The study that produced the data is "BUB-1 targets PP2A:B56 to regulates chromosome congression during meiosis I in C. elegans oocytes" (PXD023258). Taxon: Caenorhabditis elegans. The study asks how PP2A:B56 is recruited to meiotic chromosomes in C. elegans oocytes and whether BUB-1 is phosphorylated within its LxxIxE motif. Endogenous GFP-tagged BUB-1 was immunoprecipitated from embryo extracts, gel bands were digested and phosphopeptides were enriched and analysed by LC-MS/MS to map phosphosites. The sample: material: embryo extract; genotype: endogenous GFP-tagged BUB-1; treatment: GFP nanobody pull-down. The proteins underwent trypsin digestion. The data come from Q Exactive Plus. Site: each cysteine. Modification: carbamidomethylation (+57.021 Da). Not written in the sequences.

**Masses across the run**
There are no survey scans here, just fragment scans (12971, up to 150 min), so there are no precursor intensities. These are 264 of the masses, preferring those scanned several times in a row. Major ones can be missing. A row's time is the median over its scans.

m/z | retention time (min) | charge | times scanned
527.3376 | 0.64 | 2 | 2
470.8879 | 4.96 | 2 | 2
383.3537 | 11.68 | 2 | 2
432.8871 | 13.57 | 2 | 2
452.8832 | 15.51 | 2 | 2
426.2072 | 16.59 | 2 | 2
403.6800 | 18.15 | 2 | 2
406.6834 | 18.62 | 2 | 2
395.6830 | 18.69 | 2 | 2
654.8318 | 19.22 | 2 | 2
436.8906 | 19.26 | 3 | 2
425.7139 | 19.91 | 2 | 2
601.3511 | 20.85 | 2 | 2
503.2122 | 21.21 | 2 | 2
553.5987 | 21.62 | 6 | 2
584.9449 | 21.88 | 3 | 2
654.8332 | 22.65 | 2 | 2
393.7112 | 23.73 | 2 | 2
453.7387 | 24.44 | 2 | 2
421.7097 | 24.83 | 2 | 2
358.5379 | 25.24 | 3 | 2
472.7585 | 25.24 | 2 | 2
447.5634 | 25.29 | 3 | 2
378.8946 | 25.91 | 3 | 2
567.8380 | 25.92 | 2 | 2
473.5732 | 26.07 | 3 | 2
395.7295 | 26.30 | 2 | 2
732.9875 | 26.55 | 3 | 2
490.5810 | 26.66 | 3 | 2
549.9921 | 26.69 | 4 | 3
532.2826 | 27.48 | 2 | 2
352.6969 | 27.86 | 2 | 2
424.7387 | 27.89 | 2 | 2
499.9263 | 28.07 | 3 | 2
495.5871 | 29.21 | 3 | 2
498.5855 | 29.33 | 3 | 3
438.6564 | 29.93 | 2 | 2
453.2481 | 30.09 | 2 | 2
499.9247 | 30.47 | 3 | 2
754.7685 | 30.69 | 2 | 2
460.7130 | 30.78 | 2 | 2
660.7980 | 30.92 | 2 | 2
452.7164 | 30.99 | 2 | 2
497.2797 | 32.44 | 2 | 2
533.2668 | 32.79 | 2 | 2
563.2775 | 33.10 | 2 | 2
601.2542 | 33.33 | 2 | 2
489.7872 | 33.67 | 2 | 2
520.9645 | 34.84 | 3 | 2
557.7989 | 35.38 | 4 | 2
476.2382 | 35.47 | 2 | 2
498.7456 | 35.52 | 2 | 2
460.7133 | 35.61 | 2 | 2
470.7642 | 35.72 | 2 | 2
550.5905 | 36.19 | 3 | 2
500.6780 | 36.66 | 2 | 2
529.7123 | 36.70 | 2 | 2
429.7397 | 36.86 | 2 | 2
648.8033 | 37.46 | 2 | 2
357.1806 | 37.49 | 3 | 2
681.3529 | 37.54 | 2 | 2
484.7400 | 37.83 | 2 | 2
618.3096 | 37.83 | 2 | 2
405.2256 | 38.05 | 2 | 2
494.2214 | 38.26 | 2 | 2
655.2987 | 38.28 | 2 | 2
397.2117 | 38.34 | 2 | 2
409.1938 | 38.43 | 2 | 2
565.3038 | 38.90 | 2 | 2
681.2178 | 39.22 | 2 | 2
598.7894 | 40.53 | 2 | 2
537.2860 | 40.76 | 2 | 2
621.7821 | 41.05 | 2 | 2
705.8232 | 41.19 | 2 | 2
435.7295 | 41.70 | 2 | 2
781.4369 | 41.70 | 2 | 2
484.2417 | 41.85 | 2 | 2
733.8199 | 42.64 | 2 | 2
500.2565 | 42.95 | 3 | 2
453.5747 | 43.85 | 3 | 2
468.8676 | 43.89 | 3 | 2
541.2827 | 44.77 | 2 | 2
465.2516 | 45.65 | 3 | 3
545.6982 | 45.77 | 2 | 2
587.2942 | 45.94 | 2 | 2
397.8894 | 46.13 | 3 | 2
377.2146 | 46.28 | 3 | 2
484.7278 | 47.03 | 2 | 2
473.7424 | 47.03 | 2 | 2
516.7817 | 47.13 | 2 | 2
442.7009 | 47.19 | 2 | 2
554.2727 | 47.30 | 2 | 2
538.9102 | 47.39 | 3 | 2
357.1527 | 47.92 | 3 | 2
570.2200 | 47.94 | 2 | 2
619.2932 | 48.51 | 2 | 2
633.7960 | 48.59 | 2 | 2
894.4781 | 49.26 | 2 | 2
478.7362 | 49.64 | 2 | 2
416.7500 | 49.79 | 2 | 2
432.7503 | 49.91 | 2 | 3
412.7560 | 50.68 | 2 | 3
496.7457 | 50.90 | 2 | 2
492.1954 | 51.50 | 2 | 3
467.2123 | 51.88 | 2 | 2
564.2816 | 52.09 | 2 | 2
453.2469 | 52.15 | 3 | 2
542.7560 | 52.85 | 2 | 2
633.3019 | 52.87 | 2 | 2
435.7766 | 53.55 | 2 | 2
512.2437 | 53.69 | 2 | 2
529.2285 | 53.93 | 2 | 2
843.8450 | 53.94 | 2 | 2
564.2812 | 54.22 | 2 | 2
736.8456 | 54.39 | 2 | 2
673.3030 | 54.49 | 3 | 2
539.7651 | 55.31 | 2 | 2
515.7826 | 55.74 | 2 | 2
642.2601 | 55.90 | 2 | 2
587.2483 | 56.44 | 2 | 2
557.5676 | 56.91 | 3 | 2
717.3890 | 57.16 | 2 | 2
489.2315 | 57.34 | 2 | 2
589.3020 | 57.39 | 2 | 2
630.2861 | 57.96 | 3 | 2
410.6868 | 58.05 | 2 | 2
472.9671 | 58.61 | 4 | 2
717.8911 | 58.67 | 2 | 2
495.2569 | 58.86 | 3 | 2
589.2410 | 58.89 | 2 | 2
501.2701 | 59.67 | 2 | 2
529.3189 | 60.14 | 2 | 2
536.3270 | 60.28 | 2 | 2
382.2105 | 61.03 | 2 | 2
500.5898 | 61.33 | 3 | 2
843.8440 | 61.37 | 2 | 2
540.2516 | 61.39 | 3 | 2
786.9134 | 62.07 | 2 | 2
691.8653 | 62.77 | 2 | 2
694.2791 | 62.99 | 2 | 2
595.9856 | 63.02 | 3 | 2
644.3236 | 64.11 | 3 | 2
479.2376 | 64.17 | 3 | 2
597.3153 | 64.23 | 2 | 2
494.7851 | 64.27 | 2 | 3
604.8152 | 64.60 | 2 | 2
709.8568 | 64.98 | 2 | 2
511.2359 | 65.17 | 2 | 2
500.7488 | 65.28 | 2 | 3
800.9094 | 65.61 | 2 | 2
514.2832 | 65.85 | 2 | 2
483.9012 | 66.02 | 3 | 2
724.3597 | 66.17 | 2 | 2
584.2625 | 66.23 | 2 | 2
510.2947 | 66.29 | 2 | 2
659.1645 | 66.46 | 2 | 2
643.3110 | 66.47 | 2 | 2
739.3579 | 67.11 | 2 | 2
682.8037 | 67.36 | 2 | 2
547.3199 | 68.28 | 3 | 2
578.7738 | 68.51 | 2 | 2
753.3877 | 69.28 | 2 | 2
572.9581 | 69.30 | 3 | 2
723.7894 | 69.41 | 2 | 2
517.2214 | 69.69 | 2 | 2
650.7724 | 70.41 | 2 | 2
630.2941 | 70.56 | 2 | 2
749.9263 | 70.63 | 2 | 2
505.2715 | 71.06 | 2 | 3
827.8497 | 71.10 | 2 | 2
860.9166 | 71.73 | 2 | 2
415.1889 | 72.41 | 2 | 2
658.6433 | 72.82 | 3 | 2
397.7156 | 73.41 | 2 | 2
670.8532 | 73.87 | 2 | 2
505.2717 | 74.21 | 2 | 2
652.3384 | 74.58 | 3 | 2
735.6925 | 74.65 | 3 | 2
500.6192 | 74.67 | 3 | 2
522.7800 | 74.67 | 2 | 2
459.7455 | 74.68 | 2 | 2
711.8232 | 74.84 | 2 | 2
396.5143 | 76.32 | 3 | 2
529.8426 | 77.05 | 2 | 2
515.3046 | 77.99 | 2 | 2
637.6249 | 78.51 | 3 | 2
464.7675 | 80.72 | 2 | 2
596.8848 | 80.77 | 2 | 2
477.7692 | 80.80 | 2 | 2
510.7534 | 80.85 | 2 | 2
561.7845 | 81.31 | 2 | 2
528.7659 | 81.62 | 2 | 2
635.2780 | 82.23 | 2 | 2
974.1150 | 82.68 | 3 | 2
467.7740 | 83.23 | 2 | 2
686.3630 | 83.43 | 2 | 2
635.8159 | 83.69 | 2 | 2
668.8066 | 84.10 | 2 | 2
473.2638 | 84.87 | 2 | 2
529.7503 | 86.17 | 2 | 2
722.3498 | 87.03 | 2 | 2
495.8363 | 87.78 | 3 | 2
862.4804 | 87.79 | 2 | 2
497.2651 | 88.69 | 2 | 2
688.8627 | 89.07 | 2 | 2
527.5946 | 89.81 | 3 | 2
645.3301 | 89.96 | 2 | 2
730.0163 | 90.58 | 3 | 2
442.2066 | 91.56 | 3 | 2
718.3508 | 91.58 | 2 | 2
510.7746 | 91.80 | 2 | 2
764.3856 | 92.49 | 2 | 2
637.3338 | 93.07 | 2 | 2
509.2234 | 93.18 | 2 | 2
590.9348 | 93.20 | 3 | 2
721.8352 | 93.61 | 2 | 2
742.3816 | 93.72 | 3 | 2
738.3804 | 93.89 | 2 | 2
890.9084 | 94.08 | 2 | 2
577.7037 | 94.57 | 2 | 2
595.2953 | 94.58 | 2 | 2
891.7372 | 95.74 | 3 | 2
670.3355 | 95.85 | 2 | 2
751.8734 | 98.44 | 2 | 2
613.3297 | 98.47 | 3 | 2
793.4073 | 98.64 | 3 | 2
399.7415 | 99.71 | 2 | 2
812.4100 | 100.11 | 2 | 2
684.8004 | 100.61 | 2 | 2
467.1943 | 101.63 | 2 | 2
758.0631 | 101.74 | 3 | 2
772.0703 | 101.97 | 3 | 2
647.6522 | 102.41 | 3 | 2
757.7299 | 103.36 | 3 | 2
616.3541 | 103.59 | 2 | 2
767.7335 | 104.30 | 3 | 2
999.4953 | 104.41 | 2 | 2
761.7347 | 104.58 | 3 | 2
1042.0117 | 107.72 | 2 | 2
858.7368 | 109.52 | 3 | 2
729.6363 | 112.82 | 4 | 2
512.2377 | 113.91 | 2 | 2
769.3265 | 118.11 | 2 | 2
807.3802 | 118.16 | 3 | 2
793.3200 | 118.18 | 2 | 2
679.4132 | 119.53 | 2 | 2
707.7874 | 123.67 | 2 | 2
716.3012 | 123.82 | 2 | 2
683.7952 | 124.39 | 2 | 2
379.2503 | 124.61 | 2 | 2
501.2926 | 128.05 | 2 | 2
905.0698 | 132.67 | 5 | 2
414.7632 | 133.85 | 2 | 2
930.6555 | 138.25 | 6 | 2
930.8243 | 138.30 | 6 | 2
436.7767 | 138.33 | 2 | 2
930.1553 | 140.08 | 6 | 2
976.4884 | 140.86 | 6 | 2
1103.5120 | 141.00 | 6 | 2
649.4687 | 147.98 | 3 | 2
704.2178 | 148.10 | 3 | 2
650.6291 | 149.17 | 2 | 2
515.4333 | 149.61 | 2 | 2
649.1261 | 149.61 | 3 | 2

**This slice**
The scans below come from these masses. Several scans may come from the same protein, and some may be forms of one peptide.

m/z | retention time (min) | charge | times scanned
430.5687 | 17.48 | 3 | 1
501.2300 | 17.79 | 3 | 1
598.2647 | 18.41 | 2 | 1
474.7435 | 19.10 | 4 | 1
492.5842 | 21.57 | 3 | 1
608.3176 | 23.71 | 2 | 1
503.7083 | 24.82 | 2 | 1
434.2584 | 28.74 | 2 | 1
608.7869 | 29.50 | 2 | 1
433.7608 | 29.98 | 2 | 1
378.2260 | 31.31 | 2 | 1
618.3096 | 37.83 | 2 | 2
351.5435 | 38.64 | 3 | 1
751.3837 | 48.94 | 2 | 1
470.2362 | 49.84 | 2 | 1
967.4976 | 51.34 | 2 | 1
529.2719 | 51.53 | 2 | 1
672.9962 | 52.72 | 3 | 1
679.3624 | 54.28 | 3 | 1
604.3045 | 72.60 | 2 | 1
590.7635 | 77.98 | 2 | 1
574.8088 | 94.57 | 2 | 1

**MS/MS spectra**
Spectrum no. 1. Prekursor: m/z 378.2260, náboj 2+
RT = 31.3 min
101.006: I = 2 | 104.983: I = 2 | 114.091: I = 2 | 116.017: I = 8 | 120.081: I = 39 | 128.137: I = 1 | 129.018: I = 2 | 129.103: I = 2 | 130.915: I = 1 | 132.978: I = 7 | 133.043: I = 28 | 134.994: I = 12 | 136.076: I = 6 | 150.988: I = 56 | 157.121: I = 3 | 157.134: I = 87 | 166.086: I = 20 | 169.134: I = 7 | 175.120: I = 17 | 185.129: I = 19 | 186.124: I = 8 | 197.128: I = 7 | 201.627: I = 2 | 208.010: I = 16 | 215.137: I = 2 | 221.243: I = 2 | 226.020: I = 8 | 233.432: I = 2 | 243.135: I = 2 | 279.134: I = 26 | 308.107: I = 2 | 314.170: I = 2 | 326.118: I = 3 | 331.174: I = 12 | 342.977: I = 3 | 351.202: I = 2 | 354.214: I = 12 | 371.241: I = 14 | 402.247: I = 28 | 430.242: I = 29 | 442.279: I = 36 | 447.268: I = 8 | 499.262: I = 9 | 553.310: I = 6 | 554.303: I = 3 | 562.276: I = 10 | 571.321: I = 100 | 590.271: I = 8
Fragment assignments:
y_1 +R: 175.120
y_3 +PV: 371.241
y_4 +A: 442.279
y_5 +E: 571.321
b_2 +AI: 185.129
b_3 +E: 314.170
y_3-NH3: 354.214
y_5-H2O: 553.310
a_2: 157.134
internal PV-CO: 169.134
internal PV: 197.128
internal IE: 243.135
Plausible peptides:
1. AIEAPVR 85%
2. anything else 15%
From: Pharyngeal muscle protein 2 (phm-2, O62203)

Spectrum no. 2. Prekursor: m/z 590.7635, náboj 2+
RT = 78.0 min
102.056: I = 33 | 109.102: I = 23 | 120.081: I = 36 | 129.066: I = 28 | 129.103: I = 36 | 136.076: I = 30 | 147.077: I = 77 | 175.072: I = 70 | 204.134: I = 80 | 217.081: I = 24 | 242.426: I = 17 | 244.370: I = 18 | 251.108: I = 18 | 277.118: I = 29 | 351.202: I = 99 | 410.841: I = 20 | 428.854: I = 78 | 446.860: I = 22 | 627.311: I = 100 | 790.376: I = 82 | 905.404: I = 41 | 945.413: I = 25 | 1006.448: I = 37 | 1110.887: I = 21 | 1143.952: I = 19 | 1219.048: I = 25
Fragment assignments:
y_2 +GK: 204.134
y_3 +F: 351.202
y_5 +FE: 627.311
y_6 +Y: 790.376
y_7 +D: 905.404
y_8 +T: 1006.448
b_2 +SS: 175.072
y_1-H2O: 129.103
a_2: 147.077
internal TD: 217.081
internal FE: 277.118
E immonium: 102.056
F immonium: 120.081
Y immonium: 136.076
Plausible peptides:
1. SSTDYFEFGK 99%
From: Rho-GAP domain-containing protein (rga-4, A0A0K3AW57)

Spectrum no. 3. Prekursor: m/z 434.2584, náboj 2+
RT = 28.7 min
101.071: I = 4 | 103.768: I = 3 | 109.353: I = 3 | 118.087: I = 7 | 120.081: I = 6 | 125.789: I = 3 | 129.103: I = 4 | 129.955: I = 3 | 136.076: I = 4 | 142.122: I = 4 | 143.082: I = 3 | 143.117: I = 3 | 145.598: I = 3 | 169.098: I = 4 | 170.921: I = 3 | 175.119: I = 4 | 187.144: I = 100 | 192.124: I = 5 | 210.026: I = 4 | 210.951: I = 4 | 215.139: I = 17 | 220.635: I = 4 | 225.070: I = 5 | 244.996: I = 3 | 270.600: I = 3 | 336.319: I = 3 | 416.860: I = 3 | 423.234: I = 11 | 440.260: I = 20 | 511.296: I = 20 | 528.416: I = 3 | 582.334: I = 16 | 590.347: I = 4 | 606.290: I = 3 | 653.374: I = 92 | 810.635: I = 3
Fragment assignments:
y_1 +R: 175.119
y_4 +PPA: 440.260
y_4++: 220.635
y_5 +A: 511.296
y_6 +A: 582.334
y_7 +A: 653.374
b_2 +TI: 215.139
y_4-NH3: 423.234
a_2: 187.144
internal AA: 143.082
internal AP: 169.098
Plausible peptides:
1. TIAAAPPAR 99%
From: Pharyngeal muscle protein 2 (phm-2, O62203)

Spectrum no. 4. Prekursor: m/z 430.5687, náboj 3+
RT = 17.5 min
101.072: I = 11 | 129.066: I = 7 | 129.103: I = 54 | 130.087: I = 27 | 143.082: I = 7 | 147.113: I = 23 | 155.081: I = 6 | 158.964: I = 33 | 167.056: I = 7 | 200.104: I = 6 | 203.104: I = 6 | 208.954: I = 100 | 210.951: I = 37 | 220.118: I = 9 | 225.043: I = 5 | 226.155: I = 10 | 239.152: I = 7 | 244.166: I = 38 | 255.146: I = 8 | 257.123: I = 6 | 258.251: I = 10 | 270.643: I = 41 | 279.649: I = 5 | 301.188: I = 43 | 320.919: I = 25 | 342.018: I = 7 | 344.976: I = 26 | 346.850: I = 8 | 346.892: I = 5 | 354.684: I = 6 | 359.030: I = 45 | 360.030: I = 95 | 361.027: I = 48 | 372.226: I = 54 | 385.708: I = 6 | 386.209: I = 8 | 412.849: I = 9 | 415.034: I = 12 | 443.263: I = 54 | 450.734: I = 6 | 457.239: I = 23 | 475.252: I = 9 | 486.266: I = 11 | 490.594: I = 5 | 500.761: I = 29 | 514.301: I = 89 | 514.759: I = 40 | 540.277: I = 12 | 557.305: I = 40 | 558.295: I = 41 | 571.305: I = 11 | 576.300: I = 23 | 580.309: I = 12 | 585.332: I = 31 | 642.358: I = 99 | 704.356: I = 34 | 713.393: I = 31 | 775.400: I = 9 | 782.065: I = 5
Fragment assignments:
y_1 +K: 147.113
y_2 +P: 244.166
y_3 +G: 301.188
y_4 +A: 372.226
y_5 +A: 443.263
y_6 +A: 514.301
y_7 +A: 585.332
y_8 +G: 642.358
y_9 +A: 713.393
b_5: 475.252
b_6 +T: 576.300
b_8 +AG: 704.356
b_9 +A: 775.400
y_1-H2O: 129.103
y_1-NH3: 130.087
y_2-H2O: 226.155
b_3-H2O: 255.146
b_5-H2O: 457.239
b_6-H2O: 558.295
b_6-H2O++: 279.649
b_13-NH3++: 514.759
internal AG-CO: 101.072
internal AG: 129.066
internal AA: 143.082
internal GP: 155.081
internal AGA: 200.104
internal TT: 203.104
Plausible peptides:
1. KGSTTTAGAAAAGPK isolated at M+1 99%
From: Rho-GAP domain-containing protein (rga-4, A0A0K3AW57)

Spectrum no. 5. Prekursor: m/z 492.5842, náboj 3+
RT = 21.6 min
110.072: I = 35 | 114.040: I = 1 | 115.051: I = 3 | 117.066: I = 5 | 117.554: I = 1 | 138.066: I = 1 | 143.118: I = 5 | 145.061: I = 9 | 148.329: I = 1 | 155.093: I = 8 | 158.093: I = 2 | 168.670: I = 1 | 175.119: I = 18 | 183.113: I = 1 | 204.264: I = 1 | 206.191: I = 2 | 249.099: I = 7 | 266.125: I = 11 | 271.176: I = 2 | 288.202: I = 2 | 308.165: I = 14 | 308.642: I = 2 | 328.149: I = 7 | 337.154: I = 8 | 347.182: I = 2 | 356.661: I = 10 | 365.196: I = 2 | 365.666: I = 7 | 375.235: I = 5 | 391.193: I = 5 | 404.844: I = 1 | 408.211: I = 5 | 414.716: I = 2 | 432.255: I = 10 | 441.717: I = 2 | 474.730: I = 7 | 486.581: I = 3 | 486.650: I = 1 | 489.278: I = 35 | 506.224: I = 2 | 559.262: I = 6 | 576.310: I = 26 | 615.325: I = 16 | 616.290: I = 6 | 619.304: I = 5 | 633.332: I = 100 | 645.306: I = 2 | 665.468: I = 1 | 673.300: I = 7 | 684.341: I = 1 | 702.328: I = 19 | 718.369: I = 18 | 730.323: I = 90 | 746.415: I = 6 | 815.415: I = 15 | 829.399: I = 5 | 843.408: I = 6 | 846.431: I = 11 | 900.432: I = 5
Fragment assignments:
y_1 +R: 175.119
y_6: 576.310
y_7 +G: 633.332
y_8 +L: 746.415
b_6: 730.323
b_6++: 365.666
b_7 +L: 843.408
b_8 +G: 900.432
y_1-NH3: 158.093
y_7-H2O: 615.325
y_7-H2O++: 308.165
y_8-NH3++: 365.196
b_6-H2O++: 356.661
b_8-H2O++: 441.717
a_6: 702.328
a_7: 815.415
parent-H2O+++: 486.581
internal SG-CO: 117.066
internal SG: 145.061
H immonium: 110.072
Plausible peptides:
1. DAYHRSLGVSGASR 75%
2. anything else 25%
From: Cuticle collagen 12 (col-12, P20630) (or a close relative), if the peptide is right

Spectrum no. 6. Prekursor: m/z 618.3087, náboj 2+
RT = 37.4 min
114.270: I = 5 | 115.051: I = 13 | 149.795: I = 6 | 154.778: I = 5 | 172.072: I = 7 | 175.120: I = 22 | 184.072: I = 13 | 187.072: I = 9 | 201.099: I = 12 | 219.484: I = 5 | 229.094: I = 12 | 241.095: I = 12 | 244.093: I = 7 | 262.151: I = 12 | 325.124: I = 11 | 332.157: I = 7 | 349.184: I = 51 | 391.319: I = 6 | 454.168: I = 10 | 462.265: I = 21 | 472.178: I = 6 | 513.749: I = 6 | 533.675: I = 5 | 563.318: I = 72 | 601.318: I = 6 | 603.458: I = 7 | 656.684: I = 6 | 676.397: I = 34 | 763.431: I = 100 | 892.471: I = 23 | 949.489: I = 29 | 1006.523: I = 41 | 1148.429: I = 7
Fragment assignments:
y_1 +R: 175.120
y_2 +S: 262.151
y_3 +S: 349.184
y_4 +I: 462.265
y_5 +T: 563.318
y_6 +L: 676.397
y_7 +S: 763.431
y_8 +E: 892.471
y_9 +G: 949.489
y_10 +G: 1006.523
b_2 +GG: 115.051
b_3 +G: 172.072
b_4 +G: 229.094
b_7 +GGE: 472.178
y_3-NH3: 332.157
b_6-H2O: 325.124
b_7-H2O: 454.168
a_4: 201.099
internal GE: 187.072
internal GGE: 244.093
Plausible peptides:
1. GGGGGGESLTISSR isolated at M+1 99%
From: Pharyngeal muscle protein 2 (phm-2, O62203)

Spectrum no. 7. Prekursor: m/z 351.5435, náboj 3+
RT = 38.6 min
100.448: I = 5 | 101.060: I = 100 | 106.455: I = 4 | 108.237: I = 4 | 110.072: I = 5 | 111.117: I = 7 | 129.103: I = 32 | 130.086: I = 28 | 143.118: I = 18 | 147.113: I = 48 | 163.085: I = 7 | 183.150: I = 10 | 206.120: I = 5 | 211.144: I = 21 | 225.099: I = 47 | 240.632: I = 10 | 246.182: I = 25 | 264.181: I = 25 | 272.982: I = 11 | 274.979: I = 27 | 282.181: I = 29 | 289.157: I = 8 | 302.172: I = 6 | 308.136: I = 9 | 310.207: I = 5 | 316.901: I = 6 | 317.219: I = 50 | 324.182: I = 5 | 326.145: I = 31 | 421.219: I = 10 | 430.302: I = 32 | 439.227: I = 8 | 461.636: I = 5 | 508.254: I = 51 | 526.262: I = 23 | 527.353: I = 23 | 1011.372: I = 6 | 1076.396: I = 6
Fragment assignments:
y_1 +K: 147.113
y_2 +V: 246.182
y_3 +A: 317.219
y_4 +L: 430.302
y_5 +P: 527.353
y_5++: 264.181
b_2 +SH: 225.099
b_3 +T: 326.145
b_4 +L: 439.227
b_5 +S: 526.262
y_1-H2O: 129.103
y_1-NH3: 130.086
b_3-H2O: 308.136
b_4-H2O: 421.219
b_5-H2O: 508.254
internal PL-CO: 183.150
internal PL: 211.144
internal PLA: 282.181
internal TLS: 302.172
H immonium: 110.072
Plausible peptides:
1. SHTLSPLAVK 99%
From: Rho-GAP domain-containing protein (rga-4, A0A0K3AW57)

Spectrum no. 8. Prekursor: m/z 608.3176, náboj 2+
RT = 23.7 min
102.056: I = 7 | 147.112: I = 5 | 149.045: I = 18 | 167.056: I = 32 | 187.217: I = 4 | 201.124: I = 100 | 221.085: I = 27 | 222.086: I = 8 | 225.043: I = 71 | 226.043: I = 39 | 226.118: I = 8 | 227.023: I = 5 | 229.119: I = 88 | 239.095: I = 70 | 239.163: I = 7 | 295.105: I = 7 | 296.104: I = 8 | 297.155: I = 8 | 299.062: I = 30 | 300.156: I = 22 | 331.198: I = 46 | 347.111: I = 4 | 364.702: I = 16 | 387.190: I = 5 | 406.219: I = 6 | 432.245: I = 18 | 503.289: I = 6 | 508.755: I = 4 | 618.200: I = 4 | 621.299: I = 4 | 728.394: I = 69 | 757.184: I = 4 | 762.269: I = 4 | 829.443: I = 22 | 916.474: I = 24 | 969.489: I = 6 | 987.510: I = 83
Fragment assignments:
y_1 +K: 147.112
y_3 +PS: 331.198
y_4 +T: 432.245
y_5 +A: 503.289
y_7 +PQ: 728.394
y_7++: 364.702
y_8 +T: 829.443
y_9 +S: 916.474
y_10 +A: 987.510
b_2 +VE: 229.119
b_3 +A: 300.156
b_4 +S: 387.190
y_8-H2O++: 406.219
a_2: 201.124
internal PQ: 226.118
internal PQA: 297.155
E immonium: 102.056
Plausible peptides:
1. VEASTPQATPSK 99%
From: Pharyngeal muscle protein 2 (phm-2, O62203)

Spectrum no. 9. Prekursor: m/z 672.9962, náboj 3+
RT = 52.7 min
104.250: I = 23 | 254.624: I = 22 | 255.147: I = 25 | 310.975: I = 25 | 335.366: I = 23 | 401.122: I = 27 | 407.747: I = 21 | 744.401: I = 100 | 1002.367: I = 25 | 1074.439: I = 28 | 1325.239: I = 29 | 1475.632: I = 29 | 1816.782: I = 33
Fragment assignments:
y_8: 744.401
b_8: 1074.439
Plausible peptides:
1. M(+15.99)FEHEQQQVVPSSGGALR isolated at M+1 55%
2. anything else 45%
From: Rho-GAP domain-containing protein (rga-4, A0A0K3AW57), if the peptide is right

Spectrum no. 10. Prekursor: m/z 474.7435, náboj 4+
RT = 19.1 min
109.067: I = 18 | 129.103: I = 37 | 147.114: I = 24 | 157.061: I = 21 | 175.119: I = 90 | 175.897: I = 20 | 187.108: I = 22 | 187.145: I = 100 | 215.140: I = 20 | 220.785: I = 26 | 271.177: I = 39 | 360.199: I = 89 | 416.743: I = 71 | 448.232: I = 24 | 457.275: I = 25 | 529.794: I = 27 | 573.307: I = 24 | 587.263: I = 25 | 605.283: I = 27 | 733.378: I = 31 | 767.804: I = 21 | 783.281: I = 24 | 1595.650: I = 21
Fragment assignments:
y_1 +R: 175.119
y_3 +GQ: 360.199
b_7++: 416.743
b_9++ +PE: 529.794
b_10++ +S: 573.307
Plausible peptides:
1. RKEPIHAPESSSSEGQR isolated at M+1 90%
From: Pharyngeal muscle protein 2 (phm-2, O62203)

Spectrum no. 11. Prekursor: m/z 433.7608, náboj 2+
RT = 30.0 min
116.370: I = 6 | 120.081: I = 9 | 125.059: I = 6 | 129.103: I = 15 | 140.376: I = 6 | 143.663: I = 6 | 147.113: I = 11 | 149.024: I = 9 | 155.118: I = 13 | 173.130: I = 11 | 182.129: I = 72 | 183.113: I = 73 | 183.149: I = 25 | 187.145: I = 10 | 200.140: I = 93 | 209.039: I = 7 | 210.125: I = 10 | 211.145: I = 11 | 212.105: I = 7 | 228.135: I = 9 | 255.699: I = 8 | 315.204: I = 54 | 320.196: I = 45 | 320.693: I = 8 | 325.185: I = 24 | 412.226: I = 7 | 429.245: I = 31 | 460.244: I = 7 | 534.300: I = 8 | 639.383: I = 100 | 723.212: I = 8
Fragment assignments:
y_1 +K: 147.113
y_3 +PA: 315.204
y_4 +N: 429.245
y_6 +PI: 639.383
y_6++: 320.196
b_2 +QV: 228.135
b_3 +P: 325.185
y_1-H2O: 129.103
y_4-NH3: 412.226
b_2-H2O: 210.125
b_5-H2O: 534.300
a_2: 200.140
internal PI-CO: 183.149
internal PI: 211.145
internal NP: 212.105
Plausible peptides:
1. QVPINPAK 95%
From: Zinc finger protein sdc-1 (sdc-1, P24349)

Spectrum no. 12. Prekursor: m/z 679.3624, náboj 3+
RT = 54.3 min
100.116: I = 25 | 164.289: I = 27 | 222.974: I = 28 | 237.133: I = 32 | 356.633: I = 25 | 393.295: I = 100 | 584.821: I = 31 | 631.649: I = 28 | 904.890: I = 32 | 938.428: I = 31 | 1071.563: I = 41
Fragment assignments:
y_10: 1071.563
y_11++ +P: 584.821
b_2 +HV: 237.133
Plausible peptides:
1. HVTITNNSPPSQVITSSPR isolated at M+1 60%
2. anything else 40%
From: Rho-GAP domain-containing protein (rga-4, A0A0K3AW57), if the peptide is right

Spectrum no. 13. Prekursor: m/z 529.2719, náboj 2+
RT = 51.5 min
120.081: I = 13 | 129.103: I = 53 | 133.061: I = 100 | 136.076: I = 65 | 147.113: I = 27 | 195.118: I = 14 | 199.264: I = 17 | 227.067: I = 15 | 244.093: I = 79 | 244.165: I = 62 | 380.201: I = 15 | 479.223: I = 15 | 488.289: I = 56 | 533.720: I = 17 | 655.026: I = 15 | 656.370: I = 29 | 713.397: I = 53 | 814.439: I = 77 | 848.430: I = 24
Fragment assignments:
y_1 +K: 147.113
y_2 +P: 244.165
y_4 +PF: 488.289
y_6 +PA: 656.370
y_7 +G: 713.397
y_8 +T: 814.439
b_2 +DQ: 244.093
y_1-H2O: 129.103
b_2-NH3: 227.067
F immonium: 120.081
Plausible peptides:
1. DQTGPAPFPK 99%
From: Zinc finger protein sdc-1 (sdc-1, P24349)

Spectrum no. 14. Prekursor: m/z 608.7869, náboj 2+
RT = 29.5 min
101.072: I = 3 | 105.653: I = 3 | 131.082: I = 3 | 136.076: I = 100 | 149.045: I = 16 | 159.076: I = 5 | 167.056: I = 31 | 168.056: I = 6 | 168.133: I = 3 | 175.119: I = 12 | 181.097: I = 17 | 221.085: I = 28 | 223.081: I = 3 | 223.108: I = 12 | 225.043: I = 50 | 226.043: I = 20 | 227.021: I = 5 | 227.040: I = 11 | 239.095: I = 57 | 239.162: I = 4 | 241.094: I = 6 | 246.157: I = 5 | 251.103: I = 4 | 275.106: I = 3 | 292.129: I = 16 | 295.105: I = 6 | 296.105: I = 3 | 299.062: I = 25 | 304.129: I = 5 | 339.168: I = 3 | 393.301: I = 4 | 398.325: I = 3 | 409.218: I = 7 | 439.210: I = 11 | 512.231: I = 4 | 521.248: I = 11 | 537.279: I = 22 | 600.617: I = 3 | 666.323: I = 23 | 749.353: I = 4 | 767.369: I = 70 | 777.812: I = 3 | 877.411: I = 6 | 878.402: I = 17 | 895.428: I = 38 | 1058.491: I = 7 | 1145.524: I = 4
Fragment assignments:
y_1 +R: 175.119
y_2 +A: 246.157
y_3 +Y: 409.218
y_4 +Q: 537.279
y_5 +E: 666.323
y_6 +T: 767.369
y_7 +Q: 895.428
y_8 +Y: 1058.491
y_9 +S: 1145.524
b_2 +AS: 159.076
y_6-H2O: 749.353
y_7-H2O: 877.411
y_7-NH3: 878.402
y_7-H2O++: 439.210
b_3-H2O: 304.129
a_2: 131.082
internal SY-CO: 223.108
internal SY: 251.103
internal YQ: 292.129
Q immonium: 101.072
Y immonium: 136.076
Plausible peptides:
1. ASYQTEQYAR 99%
From: Pharyngeal muscle protein 2 (phm-2, O62203)

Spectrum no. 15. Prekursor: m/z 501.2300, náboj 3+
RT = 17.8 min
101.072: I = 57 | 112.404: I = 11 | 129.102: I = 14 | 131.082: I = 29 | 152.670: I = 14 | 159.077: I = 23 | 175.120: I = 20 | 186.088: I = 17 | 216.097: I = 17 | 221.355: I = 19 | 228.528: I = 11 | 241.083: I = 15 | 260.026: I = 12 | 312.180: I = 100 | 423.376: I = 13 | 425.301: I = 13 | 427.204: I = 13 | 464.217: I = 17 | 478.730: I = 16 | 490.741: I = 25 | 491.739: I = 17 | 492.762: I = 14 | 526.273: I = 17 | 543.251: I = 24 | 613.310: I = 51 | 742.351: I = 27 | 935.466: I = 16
Fragment assignments:
y_1 +R: 175.120
y_2 +H: 312.180
y_3 +D: 427.204
y_4 +V: 526.273
y_5 +S: 613.310
y_6 +E: 742.351
y_8++ +GQ: 464.217
y_10++ +SA: 543.251
b_2 +AS: 159.077
a_2: 131.082
internal GQ: 186.088
internal SQ: 216.097
Q immonium: 101.072
Plausible peptides:
1. ASQESAGQESVDHR isolated at M+1 99%
From: Zinc finger protein sdc-1 (sdc-1, P24349)

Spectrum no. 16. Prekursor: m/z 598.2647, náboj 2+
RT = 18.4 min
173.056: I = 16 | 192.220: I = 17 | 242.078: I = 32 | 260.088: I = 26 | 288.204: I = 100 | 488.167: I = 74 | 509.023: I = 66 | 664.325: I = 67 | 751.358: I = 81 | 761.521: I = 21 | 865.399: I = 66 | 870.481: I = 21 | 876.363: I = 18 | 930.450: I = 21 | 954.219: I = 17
Fragment assignments:
y_2 +IR: 288.204
y_6: 664.325
y_7 +S: 751.358
y_8 +N: 865.399
b_2 +GD: 173.056
b_3 +S: 260.088
b_3-H2O: 242.078
Plausible peptides:
1. GDSANSSSSDIR 99%
From: Cytoplasmic FMR1-interacting protein homolog (gex-2, O44518)

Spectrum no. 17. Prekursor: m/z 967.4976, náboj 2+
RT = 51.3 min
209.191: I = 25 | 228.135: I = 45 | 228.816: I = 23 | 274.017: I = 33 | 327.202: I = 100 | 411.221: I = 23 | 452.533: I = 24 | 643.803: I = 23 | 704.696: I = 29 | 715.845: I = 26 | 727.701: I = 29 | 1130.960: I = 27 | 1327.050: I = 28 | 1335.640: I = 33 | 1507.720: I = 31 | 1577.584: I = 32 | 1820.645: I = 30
Fragment assignments:
y_13: 1335.640
y_15 +TA: 1507.720
b_2 +NL: 228.135
b_3 +V: 327.202
Plausible peptides:
1. NLVVTATTTNNTNATNAGR isolated at M+1 60%
2. anything else 40%
From: Pharyngeal muscle protein 2 (phm-2, O62203), if the peptide is right

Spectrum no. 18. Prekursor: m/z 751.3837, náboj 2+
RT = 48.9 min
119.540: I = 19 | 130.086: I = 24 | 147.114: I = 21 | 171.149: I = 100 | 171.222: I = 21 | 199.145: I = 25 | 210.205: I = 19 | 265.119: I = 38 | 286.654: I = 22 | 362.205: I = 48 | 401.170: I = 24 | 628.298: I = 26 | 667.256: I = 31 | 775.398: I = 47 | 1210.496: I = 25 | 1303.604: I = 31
Fragment assignments:
y_1 +K: 147.114
y_3 +SQ: 362.205
y_7: 775.398
b_2 +VV: 199.145
b_6: 628.298
y_1-NH3: 130.086
a_2: 171.149
internal VDDA: 401.170
Plausible peptides:
1. VVDDAQVDANISQK 90%
From: Helicase ARIP4 (rad-54.l2, Q18241)

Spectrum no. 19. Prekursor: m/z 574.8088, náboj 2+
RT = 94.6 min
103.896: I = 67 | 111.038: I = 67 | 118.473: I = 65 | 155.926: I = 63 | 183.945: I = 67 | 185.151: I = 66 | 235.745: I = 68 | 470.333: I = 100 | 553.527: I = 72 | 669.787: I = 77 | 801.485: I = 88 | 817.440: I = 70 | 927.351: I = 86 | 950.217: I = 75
Fragment assignments:
y_4: 470.333
y_7 +LMS: 801.485
Plausible peptides:
1. DSGSLMSPLLK isolated at M+1 60%
2. anything else 40%
From: Rho-GAP domain-containing protein (rga-4, A0A0K3AW57), if the peptide is right

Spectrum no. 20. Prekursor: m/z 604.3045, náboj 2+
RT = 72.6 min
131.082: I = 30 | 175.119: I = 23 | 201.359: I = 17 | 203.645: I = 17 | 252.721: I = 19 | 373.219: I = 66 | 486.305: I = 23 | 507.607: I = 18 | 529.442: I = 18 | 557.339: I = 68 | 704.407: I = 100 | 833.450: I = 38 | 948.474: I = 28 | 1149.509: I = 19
Fragment assignments:
y_1 +R: 175.119
y_3 +PT: 373.219
y_4 +L: 486.305
y_5 +A: 557.339
y_6 +F: 704.407
y_7 +E: 833.450
y_8 +D: 948.474
a_2: 131.082
Plausible peptides:
1. SATDEFALPTR 99%
From: Rho-GAP domain-containing protein (rga-4, A0A0K3AW57)

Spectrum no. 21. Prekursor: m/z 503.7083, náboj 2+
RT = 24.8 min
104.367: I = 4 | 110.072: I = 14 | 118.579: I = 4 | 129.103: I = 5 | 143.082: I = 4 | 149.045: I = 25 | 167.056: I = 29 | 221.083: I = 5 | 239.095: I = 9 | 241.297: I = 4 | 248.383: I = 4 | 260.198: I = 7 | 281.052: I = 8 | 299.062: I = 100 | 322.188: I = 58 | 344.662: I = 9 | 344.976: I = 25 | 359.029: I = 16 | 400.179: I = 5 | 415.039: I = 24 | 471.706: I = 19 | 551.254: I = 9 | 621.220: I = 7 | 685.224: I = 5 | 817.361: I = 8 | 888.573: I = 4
Fragment assignments:
y_2 +FR: 322.188
y_4 +ND: 551.254
y_5++ +H: 344.662
y_6 +E: 817.361
b_5: 685.224
y_6-H2O++: 400.179
parent-CH4SO++: 471.706
H immonium: 110.072
Plausible peptides:
1. (+42.01)-M(+15.99)EHNDFR 99%
From: Rho-GAP domain-containing protein (rga-4, A0A0K3AW57)

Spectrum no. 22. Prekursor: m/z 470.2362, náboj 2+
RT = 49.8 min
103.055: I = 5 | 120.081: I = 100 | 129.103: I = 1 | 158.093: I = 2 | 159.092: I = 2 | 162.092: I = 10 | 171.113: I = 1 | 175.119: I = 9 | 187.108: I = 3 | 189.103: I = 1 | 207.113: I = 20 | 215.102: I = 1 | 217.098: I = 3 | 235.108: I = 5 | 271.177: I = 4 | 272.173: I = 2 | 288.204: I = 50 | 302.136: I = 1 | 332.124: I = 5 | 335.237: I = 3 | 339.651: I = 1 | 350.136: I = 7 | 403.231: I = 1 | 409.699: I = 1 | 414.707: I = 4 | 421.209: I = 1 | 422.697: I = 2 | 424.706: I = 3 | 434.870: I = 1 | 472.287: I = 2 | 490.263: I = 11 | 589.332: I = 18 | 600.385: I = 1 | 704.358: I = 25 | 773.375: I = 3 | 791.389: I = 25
Fragment assignments:
y_1 +R: 175.119
y_2 +L: 288.204
y_3 +D: 403.231
y_4 +S: 490.263
y_5 +V: 589.332
y_6 +D: 704.358
y_7 +S: 791.389
b_2 +FS: 235.108
b_3 +D: 350.136
y_1-NH3: 158.093
y_2-NH3: 271.177
y_7-H2O: 773.375
b_2-H2O: 217.098
b_3-H2O: 332.124
a_2: 207.113
internal VS: 187.108
internal DV: 215.102
internal SDV: 302.136
F immonium: 120.081
Plausible peptides:
1. FSDVSDLR isolated at M+1 99%
From: Rho-GAP domain-containing protein (rga-4, A0A0K3AW57)

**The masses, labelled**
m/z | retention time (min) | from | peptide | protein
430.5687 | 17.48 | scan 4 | KGSTTTAGAAAAGPK isolated at M+1 | rga-4
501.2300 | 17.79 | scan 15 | ASQESAGQESVDHR isolated at M+1 | sdc-1
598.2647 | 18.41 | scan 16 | GDSANSSSSDIR | gex-2
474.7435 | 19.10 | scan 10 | RKEPIHAPESSSSEGQR isolated at M+1 | phm-2
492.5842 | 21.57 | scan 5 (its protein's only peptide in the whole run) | DAYHRSLGVSGASR (uncertain) | col-12 (or a close relative), if the peptide is right (rests on one peptide)
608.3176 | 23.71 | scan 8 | VEASTPQATPSK | phm-2
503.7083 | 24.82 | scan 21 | (+42.01)-M(+15.99)EHNDFR | rga-4
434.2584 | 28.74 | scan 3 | TIAAAPPAR | phm-2
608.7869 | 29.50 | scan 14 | ASYQTEQYAR | phm-2
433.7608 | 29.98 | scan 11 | QVPINPAK | sdc-1
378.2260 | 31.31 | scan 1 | AIEAPVR | phm-2
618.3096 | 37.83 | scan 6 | GGGGGGESLTISSR isolated at M+1 | phm-2
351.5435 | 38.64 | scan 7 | SHTLSPLAVK | rga-4
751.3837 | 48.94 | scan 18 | VVDDAQVDANISQK | rad-54.l2
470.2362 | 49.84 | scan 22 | FSDVSDLR isolated at M+1 | rga-4
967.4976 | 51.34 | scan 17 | NLVVTATTTNNTNATNAGR isolated at M+1 (uncertain) | phm-2, if the peptide is right
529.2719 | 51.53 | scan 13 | DQTGPAPFPK | sdc-1
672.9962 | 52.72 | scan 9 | M(+15.99)FEHEQQQVVPSSGGALR isolated at M+1 (uncertain) | rga-4, if the peptide is right
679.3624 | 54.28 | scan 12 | HVTITNNSPPSQVITSSPR isolated at M+1 (uncertain) | rga-4, if the peptide is right
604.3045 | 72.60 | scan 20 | SATDEFALPTR | rga-4
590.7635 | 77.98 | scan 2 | SSTDYFEFGK | rga-4
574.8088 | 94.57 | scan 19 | DSGSLMSPLLK isolated at M+1 (uncertain) | rga-4, if the peptide is right

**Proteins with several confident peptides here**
- Scans 1, 3, 6, 8, 10 and 14: 6 peptides of Pharyngeal muscle protein 2 (phm-2, O62203). These scans cover residues 364-375, 527-543, 548-554, 588-596, 624-637 and 683-692 of its 1073 residues. Scan 17 may belong here too.
- Scans 2, 4, 7, 20, 21 and 22: 6 peptides of Rho-GAP domain-containing protein (rga-4, A0A0K3AW57). These scans cover residues 1-7, 17-31, 818-827, 995-1004, 1011-1021 and 1088-1095 of its 1135 residues. Scans 9, 12 and 19 may belong here too.
- Scans 11, 13 and 15: 3 peptides of Zinc finger protein sdc-1 (sdc-1, P24349). These scans cover residues 105-114, 868-881 and 959-966 of its 1201 residues.